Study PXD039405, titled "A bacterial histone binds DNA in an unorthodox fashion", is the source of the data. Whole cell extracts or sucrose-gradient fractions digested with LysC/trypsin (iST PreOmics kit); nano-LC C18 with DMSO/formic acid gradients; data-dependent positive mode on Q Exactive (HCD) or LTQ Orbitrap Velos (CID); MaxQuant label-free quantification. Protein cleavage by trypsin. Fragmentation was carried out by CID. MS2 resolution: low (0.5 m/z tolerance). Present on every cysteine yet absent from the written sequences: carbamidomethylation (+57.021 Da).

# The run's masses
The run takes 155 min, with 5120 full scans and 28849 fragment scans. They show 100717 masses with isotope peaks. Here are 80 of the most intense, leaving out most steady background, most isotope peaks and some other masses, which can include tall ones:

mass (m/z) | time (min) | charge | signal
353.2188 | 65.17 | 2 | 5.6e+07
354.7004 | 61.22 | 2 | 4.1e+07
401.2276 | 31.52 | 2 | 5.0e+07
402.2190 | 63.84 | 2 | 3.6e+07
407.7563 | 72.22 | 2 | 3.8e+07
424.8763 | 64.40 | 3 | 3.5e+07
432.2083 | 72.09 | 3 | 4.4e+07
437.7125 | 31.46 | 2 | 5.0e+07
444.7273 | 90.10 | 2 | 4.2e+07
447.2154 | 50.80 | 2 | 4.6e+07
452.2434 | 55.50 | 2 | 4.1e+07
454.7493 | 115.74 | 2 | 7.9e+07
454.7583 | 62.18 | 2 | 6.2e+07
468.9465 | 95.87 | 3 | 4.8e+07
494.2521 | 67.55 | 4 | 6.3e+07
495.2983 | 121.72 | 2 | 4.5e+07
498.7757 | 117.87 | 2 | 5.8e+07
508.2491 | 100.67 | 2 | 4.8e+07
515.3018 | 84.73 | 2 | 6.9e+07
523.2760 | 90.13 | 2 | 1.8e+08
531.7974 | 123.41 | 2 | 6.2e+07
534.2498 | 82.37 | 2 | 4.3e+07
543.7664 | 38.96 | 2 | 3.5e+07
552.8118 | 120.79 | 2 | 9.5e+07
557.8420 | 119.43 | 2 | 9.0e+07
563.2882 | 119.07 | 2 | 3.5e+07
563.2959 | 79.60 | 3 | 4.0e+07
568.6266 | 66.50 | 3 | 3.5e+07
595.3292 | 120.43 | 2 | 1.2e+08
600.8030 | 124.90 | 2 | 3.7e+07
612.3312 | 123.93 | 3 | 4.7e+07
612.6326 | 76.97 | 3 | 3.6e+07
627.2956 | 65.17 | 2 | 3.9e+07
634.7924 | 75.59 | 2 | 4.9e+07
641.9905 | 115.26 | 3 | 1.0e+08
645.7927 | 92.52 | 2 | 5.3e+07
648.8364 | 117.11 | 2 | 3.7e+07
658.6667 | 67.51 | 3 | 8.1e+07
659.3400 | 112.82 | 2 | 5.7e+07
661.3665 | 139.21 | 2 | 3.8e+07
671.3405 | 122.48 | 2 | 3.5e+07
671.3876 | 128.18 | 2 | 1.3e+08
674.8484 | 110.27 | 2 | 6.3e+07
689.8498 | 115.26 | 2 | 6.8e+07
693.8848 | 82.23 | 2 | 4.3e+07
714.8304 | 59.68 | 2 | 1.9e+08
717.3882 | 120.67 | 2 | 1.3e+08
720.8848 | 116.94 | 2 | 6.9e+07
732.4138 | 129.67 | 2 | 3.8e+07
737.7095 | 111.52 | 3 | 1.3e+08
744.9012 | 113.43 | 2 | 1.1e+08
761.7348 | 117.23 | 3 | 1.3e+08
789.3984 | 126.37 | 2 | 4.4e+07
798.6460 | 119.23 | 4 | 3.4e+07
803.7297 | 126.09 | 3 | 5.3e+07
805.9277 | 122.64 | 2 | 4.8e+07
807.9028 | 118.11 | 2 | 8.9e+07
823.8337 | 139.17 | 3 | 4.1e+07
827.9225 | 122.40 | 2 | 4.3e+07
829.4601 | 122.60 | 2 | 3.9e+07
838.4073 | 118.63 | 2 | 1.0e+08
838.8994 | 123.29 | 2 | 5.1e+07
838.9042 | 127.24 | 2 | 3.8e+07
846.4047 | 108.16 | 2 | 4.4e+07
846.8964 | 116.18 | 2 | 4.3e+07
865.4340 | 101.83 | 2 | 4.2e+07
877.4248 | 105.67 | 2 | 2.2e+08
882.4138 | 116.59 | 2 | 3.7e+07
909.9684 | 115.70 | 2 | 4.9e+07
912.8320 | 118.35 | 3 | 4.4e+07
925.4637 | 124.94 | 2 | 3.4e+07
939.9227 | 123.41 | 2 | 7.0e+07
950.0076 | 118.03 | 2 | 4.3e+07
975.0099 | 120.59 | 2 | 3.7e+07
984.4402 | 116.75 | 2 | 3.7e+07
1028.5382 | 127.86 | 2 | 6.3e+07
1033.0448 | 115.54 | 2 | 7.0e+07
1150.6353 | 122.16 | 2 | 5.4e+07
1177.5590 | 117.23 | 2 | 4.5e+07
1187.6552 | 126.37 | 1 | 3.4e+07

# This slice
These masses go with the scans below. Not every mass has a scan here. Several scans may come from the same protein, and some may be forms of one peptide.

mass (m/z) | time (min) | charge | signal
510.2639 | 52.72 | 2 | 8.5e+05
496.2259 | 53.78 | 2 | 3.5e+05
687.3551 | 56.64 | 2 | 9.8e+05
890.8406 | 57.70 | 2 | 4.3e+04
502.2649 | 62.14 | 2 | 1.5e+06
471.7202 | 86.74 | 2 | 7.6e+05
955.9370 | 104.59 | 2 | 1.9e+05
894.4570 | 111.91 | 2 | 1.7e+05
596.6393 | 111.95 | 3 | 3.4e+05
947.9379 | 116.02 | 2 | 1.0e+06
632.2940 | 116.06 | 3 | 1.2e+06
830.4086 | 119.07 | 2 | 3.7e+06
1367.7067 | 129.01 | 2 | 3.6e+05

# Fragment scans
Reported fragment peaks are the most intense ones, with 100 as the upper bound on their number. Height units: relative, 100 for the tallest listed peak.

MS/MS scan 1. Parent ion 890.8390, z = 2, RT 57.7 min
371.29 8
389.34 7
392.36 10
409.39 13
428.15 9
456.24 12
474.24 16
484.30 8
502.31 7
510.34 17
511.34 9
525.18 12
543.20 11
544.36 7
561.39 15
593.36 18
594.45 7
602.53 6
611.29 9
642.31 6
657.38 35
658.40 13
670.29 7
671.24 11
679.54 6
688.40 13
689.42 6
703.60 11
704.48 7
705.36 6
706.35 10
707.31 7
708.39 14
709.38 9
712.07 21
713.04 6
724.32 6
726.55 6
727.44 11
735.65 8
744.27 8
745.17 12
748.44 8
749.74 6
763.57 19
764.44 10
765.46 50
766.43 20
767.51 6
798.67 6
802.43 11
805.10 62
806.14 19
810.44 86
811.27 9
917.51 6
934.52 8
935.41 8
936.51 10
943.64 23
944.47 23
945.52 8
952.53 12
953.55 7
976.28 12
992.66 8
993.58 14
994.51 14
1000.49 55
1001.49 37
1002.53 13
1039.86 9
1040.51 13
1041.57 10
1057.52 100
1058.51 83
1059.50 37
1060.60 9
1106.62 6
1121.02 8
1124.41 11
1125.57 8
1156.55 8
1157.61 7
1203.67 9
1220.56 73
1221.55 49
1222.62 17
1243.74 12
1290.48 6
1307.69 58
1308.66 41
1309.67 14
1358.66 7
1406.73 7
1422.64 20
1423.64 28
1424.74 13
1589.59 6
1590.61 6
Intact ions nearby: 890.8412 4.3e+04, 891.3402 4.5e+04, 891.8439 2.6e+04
Shortlist: unidentified

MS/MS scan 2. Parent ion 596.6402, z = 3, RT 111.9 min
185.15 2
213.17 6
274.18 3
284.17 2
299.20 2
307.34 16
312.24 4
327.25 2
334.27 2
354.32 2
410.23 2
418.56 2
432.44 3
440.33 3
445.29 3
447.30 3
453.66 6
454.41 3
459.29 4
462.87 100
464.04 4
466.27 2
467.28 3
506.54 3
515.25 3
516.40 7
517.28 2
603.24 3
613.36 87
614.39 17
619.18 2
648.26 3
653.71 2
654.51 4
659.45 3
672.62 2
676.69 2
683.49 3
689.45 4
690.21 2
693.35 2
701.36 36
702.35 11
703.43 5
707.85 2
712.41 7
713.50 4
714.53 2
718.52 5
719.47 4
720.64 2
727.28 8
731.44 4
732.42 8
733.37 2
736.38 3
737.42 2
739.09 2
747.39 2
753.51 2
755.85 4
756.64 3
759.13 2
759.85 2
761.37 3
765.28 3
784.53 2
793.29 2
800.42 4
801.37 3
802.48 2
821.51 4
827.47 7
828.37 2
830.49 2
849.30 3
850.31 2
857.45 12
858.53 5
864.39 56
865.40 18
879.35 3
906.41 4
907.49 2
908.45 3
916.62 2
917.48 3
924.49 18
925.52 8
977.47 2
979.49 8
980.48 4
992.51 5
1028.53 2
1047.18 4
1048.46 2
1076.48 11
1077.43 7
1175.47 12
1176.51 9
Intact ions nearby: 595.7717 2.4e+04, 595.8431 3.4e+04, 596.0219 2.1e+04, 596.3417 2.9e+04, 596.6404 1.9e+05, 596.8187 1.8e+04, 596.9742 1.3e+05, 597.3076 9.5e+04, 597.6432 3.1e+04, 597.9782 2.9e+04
Shortlist:
* KFFDYYPDVPANAIK, very high
Protein: Prepilin-type N-terminal cleavage/methylation domain-containing protein (Bd2210, Q6ML13)
Peaks accounted for: y6^2 at 307.34, y4 at 445.29, y9^2 at 462.87, y5 at 516.40, y5+i at 517.28, y6 at 613.36, y6+i at 614.39, b5 at 701.36, b5+i at 702.35, y7 at 712.41, y7+i at 713.50, y8 at 827.47, y8+i at 828.37, b6 at 864.39, b6+i at 865.40, y9 at 924.49, y9+i at 925.52, b8 at 1076.48, b8+i at 1077.43, b9 at 1175.47, b9+i at 1176.51

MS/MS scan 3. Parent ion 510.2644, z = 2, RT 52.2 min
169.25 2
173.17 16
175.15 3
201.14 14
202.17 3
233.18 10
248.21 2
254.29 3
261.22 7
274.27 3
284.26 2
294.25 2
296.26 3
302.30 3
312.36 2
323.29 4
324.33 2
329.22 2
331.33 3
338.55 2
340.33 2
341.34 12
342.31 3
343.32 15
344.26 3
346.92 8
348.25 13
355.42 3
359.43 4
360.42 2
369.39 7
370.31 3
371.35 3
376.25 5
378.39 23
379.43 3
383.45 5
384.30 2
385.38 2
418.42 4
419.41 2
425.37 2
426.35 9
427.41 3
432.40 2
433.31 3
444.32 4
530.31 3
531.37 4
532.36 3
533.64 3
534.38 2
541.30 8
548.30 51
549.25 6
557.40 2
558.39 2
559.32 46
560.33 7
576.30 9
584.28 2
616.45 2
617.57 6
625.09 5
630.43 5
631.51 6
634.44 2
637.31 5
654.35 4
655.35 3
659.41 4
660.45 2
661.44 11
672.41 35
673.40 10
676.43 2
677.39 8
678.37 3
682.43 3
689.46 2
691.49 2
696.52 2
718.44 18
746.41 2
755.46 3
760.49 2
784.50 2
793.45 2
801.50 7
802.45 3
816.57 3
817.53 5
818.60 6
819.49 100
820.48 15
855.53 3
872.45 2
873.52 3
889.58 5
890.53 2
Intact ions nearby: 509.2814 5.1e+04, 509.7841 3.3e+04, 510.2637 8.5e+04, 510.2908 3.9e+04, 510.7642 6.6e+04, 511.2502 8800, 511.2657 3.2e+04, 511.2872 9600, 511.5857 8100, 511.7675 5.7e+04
Shortlist:
* TVM[Oxidation]LDTPAR, very high
Protein: Prepilin-type N-terminal cleavage/methylation domain-containing protein (Bd2210, Q6ML13)
Peaks accounted for: a2 at 173.17, y1 at 175.15, b2 at 201.14, y3 at 343.32, b3 at 348.25, y4-H2O at 426.35, y4-H2O+i at 427.41, y4 at 444.32, y5-H2O at 541.30, a5 at 548.30, b5-H2O at 558.39, y5 at 559.32, y5+i at 560.33, b5 at 576.30, b6-H2O at 659.41, b6-H2O+i at 660.45, y6 at 672.41, y6+i at 673.40, b6 at 677.39, b6+i at 678.37, y7 at 819.49, y7+i at 820.48

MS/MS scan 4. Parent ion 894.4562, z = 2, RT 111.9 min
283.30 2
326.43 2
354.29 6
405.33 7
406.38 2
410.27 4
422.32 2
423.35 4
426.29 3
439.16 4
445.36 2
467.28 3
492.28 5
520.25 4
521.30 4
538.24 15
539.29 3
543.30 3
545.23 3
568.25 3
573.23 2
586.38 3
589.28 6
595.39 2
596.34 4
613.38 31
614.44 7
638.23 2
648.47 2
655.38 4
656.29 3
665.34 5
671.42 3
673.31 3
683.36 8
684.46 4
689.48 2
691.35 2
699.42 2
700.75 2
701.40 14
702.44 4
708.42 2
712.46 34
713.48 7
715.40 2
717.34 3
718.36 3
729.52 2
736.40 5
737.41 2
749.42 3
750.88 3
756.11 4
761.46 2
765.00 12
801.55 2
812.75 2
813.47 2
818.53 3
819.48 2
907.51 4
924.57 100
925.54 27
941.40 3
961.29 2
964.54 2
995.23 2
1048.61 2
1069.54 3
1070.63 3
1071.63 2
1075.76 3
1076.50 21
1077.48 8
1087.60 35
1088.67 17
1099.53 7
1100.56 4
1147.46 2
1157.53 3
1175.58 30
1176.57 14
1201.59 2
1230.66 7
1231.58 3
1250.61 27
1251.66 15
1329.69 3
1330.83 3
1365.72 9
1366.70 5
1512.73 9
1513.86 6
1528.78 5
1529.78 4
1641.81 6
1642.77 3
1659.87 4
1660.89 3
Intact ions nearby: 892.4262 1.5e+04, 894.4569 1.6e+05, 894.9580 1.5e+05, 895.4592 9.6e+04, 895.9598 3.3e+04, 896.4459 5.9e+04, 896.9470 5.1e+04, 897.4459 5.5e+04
The same neutral mass as scan 2, at another charge and at about the same time. The peaks in common include that scan's b5, b8, b9, y4, y6, y7 and y9.
Shortlist:
* KFFDYYPDVPANAIK, very high
Protein: Prepilin-type N-terminal cleavage/methylation domain-containing protein (Bd2210, Q6ML13)
Peaks accounted for: b3 at 423.35, y4 at 445.36, b4-H2O at 520.25, b4 at 538.24, b4+i at 539.29, y6-H2O at 595.39, y6-NH3 at 596.34, y6 at 613.38, y6+i at 614.44, a5 at 673.31, b5 at 701.40, b5+i at 702.44, y7 at 712.46, y7+i at 713.48, b13^2 at 765.00, y9-NH3 at 907.51, y9 at 924.57, y9+i at 925.54, y10-H2O at 1069.54, b8 at 1076.50, b8+i at 1077.48, y10 at 1087.60, y10+i at 1088.67, b9-H2O at 1157.53, b9 at 1175.58, b9+i at 1176.57, y11 at 1250.61, y11+i at 1251.66, y12 at 1365.72, y12+i at 1366.70, y13 at 1512.73, y13+i at 1513.86, b13 at 1528.78, b13+i at 1529.78, y14 at 1659.87, y14+i at 1660.89

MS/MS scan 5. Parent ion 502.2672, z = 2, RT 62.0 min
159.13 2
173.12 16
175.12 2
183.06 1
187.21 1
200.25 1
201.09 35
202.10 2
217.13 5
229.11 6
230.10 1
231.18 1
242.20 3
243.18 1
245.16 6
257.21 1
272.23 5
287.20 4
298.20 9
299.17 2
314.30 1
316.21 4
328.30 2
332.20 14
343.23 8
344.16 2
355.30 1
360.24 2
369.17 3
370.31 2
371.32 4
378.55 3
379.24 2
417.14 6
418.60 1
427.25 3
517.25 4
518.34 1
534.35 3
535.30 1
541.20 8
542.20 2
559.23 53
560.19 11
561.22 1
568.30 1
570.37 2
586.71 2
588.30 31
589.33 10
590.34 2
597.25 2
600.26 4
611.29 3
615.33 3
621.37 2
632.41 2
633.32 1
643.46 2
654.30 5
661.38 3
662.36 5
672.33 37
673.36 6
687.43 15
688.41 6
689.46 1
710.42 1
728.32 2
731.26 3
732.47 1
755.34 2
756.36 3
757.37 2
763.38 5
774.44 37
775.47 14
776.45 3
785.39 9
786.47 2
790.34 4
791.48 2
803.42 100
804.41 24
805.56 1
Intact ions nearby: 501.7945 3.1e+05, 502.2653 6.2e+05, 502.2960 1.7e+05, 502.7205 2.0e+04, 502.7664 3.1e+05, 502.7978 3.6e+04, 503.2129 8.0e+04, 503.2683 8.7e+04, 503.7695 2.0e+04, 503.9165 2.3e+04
Against scan 3, the neutral mass is about 15.99 Da lighter. The peaks in common include that scan's b2, y3, y5 and y6. Shifted by that mass: that scan's b3 to 332.20, b6 to 661.38, y7 to 803.42.
Shortlist:
* TVMLDTPAR, very high
Protein: Prepilin-type N-terminal cleavage/methylation domain-containing protein (Bd2210, Q6ML13)
Peaks accounted for: a2 at 173.12, b2 at 201.09, y2-NH3 at 229.11, b3 at 332.20, y3 at 343.23, y5-H2O at 541.20, y5 at 559.23, y6-H2O at 654.30, b6 at 661.38, y6 at 672.33, y6+i at 673.36, y7-H2O at 785.39, y7-H2O+i at 786.47, y7 at 803.42, y7+i at 804.41

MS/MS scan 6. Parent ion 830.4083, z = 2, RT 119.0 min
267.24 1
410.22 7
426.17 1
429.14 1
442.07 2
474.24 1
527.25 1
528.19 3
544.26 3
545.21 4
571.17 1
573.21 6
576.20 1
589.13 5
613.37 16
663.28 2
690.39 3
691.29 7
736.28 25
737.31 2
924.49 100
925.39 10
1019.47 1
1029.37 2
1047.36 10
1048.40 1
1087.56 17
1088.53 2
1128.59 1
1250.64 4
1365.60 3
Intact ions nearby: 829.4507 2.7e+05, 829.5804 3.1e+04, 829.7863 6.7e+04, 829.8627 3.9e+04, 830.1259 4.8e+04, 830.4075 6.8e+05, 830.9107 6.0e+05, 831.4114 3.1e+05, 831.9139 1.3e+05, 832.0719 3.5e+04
Against scan 4, this peptide measures about 128.10 Da lighter. The peaks in common include scan 4's y6, y9, y10, y11 and y12. Moved by the same mass: that scan's b4 to 410.22 (b3 here), b5 to 573.21 (b4 here), b9 to 1047.36 (b8 here).
Shortlist:
* FFDYYPDVPANAIK, high
Protein: Prepilin-type N-terminal cleavage/methylation domain-containing protein (Bd2210, Q6ML13)
Peaks accounted for: b3 at 410.22, y10^2 at 544.26, a4 at 545.21, b4 at 573.21, y6 at 613.37, b5 at 736.28, b5+i at 737.31, y9 at 924.49, y9+i at 925.39, b8-H2O at 1029.37, b8 at 1047.36, b8+i at 1048.40, y10 at 1087.56, y10+i at 1088.53, y11 at 1250.64, y12 at 1365.60

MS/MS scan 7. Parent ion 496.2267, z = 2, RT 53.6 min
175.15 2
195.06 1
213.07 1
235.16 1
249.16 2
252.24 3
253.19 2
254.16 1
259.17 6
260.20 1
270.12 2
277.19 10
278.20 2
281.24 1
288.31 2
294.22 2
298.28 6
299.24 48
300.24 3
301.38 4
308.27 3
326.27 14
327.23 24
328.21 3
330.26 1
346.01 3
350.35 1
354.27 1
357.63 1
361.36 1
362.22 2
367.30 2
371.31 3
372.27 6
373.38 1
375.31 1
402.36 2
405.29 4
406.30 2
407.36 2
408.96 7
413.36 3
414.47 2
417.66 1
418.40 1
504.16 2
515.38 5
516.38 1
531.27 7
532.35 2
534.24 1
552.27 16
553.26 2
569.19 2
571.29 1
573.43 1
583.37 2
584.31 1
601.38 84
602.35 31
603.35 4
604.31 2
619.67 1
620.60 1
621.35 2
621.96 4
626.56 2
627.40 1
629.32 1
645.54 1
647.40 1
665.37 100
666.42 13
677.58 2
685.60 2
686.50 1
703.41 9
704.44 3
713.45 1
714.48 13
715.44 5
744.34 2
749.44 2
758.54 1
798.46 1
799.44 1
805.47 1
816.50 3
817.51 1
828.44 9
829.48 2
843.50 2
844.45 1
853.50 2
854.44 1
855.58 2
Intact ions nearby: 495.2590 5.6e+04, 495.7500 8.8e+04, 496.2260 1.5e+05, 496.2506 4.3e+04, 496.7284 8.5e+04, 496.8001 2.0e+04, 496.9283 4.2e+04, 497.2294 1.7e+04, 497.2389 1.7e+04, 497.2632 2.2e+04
Shortlist:
* YYLEEM[Oxidation]K, high
Protein: Prepilin-type N-terminal cleavage/methylation domain-containing protein (Bd2210, Q6ML13)
Peaks accounted for: a2 at 299.24, b2 at 327.23, y3-H2O at 405.29, y3-H2O+i at 406.30, y4 at 552.27, y4+i at 553.26, b4 at 569.19, y5 at 665.37, y5+i at 666.42, y6 at 828.44, y6+i at 829.48

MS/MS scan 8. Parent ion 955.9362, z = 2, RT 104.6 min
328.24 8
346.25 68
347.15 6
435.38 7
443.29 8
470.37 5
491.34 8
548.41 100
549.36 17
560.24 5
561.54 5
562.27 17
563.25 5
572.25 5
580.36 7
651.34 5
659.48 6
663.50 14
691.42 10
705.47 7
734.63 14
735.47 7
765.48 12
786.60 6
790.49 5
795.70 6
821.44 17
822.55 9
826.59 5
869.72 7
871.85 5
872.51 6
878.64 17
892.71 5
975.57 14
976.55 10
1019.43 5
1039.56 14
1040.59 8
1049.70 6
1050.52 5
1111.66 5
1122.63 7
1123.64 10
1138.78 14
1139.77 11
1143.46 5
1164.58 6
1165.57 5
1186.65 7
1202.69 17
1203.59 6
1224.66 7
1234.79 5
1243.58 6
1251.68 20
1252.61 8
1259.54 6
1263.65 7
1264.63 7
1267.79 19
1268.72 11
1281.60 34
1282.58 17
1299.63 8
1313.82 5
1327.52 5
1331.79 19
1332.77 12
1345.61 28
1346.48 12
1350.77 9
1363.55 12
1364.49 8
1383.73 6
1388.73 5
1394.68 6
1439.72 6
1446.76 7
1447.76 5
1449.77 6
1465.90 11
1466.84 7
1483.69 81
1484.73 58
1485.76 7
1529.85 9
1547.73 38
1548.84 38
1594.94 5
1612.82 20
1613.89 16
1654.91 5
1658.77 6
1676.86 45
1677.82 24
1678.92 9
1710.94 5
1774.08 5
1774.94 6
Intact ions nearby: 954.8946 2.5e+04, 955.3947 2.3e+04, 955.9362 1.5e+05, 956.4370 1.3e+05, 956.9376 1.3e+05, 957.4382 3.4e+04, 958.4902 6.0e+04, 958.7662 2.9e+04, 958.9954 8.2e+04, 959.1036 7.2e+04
Shortlist:
* HPETDEYM[Oxidation]ASADLFLR, very high
Protein: Prepilin-type N-terminal cleavage/methylation domain-containing protein (Bd2210, Q6ML13)
Peaks accounted for: b3-H2O at 346.25, y3 at 435.38, y4 at 548.41, y4+i at 549.36, b5-H2O at 562.27, b5-H2O+i at 563.25, b5 at 580.36, y5 at 663.50, b6-H2O at 691.42, y6 at 734.63, y6+i at 735.47, y13-H2O^2 at 765.48, y7 at 821.44, y7+i at 822.55, b7 at 872.51, y15-H2O^2 at 878.64, y8 at 892.71, b8 at 1019.43, y9 at 1039.56, y9+i at 1040.59, y10 at 1202.69, y10+i at 1203.59, y11-H2O at 1313.82, y11 at 1331.79, y11+i at 1332.77, b12-H2O at 1345.61, b12-H2O+i at 1346.48, b12 at 1363.55, b12+i at 1364.49, y12 at 1446.76, y12+i at 1447.76, y13-H2O at 1529.85, y13 at 1547.73, y13+i at 1548.84, y14-H2O at 1658.77, y14 at 1676.86, y14+i at 1677.82, y15 at 1774.08, y15+i at 1774.94

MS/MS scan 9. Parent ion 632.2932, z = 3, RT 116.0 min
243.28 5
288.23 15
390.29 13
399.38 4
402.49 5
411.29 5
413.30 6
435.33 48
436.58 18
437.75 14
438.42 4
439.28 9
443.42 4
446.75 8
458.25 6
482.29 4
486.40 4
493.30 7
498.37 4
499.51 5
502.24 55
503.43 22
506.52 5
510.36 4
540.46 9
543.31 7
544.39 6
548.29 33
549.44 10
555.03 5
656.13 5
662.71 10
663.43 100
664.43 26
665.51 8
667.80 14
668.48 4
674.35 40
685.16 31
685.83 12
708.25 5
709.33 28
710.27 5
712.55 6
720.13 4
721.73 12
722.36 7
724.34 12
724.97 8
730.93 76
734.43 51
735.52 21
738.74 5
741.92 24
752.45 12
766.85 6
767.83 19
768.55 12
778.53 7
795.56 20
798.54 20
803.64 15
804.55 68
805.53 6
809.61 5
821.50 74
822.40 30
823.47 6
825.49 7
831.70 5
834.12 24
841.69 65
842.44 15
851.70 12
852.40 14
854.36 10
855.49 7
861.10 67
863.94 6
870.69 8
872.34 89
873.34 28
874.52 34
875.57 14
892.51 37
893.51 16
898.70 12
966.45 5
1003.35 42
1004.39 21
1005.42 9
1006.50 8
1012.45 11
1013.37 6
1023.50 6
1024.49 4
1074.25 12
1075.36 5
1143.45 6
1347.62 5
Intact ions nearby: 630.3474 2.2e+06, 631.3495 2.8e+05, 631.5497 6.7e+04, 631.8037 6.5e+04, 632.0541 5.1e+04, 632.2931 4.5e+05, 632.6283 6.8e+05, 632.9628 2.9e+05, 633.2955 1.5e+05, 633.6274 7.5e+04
Compared with scan 8, this peptide measures about 16.00 Da lighter. Recurring here: that scan's b7, y3, y4, y5, y6, y7 and y8. Moved by the same mass: scan 8's b8 to 1003.35, b12 to 1347.62, y9 to 1023.50.
Shortlist:
* HPETDEYMASADLFLR, very high
Protein: Prepilin-type N-terminal cleavage/methylation domain-containing protein (Bd2210, Q6ML13)
Peaks accounted for: y2 at 288.23, y7^2 at 411.29, y3 at 435.33, y8^2 at 446.75, b8^2 at 502.24, y4 at 548.29, y4+i at 549.44, y5 at 663.43, y5+i at 664.43, b12^2 at 674.35, b6 at 709.33, b6+i at 710.27, b13^2 at 730.93, y6 at 734.43, y6+i at 735.52, b14-H2O^2 at 795.56, b14^2 at 804.55, y7 at 821.50, y7+i at 822.40, b7-H2O at 854.36, b7-H2O+i at 855.49, b15^2 at 861.10, b7 at 872.34, b7+i at 873.34, y8 at 892.51, y8+i at 893.51, b8 at 1003.35, b8+i at 1004.39, y9 at 1023.50, y9+i at 1024.49, b10-H2O at 1143.45, b12 at 1347.62

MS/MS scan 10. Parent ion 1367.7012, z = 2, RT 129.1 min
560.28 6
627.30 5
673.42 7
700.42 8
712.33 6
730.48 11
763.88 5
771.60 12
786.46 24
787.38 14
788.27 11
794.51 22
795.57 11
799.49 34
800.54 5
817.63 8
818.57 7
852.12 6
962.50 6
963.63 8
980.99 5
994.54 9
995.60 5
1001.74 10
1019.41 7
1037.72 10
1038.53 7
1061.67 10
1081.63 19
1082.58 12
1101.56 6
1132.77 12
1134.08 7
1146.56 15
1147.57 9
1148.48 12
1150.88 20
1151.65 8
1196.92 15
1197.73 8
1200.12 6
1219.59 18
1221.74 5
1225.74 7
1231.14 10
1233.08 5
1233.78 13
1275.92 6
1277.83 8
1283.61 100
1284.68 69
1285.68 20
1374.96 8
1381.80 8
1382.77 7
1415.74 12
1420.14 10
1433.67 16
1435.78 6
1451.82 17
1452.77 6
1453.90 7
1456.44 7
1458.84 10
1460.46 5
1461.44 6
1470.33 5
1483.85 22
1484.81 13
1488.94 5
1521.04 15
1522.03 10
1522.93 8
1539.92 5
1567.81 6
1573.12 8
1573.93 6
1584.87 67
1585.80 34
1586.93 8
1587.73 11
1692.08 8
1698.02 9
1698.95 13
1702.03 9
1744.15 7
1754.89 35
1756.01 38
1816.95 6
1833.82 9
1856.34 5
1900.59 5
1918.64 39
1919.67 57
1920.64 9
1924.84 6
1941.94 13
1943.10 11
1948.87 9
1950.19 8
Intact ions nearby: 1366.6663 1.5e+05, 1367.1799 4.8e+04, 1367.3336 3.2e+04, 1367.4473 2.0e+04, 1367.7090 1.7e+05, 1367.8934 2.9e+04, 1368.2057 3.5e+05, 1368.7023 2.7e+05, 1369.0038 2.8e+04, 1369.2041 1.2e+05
Shortlist:
* SPIYVGTVYGITTVSDSSISSLVNM[Oxidation]K, very high
Protein: Prepilin-type N-terminal cleavage/methylation domain-containing protein (Bd2210, Q6ML13)
Peaks accounted for: b5 at 560.28, b7-H2O at 700.42, y7 at 794.51, y7+i at 795.57, b8-H2O at 799.49, b8 at 817.63, b9-H2O at 962.50, y9 at 994.54, y9+i at 995.60, b10 at 1037.72, b10+i at 1038.53, y10 at 1081.63, y10+i at 1082.58, b11-H2O at 1132.77, b12-H2O at 1233.78, y24^2 at 1275.92, y12 at 1283.61, y12+i at 1284.68, b14 at 1451.82, b14+i at 1452.77, y14 at 1483.85, y14+i at 1484.81, y15-NH3 at 1567.81, y15 at 1584.87, y15+i at 1585.80, y16 at 1698.02, y17 at 1754.89, y17+i at 1756.01

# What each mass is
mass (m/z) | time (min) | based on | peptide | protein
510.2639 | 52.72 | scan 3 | TVM[Oxidation]LDTPAR | Prepilin-type N-terminal cleavage/methylation domain-containing protein (Q6ML13)
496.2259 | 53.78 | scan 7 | YYLEEM[Oxidation]K | Prepilin-type N-terminal cleavage/methylation domain-containing protein (Q6ML13)
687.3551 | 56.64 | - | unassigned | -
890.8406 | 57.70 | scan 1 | unassigned | -
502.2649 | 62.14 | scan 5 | TVMLDTPAR | Prepilin-type N-terminal cleavage/methylation domain-containing protein (Q6ML13)
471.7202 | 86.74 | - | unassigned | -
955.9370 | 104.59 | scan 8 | HPETDEYM[Oxidation]ASADLFLR | Prepilin-type N-terminal cleavage/methylation domain-containing protein (Q6ML13)
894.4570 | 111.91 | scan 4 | KFFDYYPDVPANAIK | Prepilin-type N-terminal cleavage/methylation domain-containing protein (Q6ML13)
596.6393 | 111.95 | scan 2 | KFFDYYPDVPANAIK | Prepilin-type N-terminal cleavage/methylation domain-containing protein (Q6ML13)
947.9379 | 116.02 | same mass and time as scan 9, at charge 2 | HPETDEYMASADLFLR | Prepilin-type N-terminal cleavage/methylation domain-containing protein (Q6ML13)
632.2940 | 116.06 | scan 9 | HPETDEYMASADLFLR | Prepilin-type N-terminal cleavage/methylation domain-containing protein (Q6ML13)
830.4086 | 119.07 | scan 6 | FFDYYPDVPANAIK | Prepilin-type N-terminal cleavage/methylation domain-containing protein (Q6ML13)
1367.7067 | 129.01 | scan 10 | SPIYVGTVYGITTVSDSSISSLVNM[Oxidation]K | Prepilin-type N-terminal cleavage/methylation domain-containing protein (Q6ML13)

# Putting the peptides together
- Scans 2, 3, 4, 5, 6, 7, 8, 9 and 10: 6 peptides of Prepilin-type N-terminal cleavage/methylation domain-containing protein (Bd2210, Q6ML13). These scans cover residues 82-96, 173-181, 198-239 and 261-267 of its 328 residues.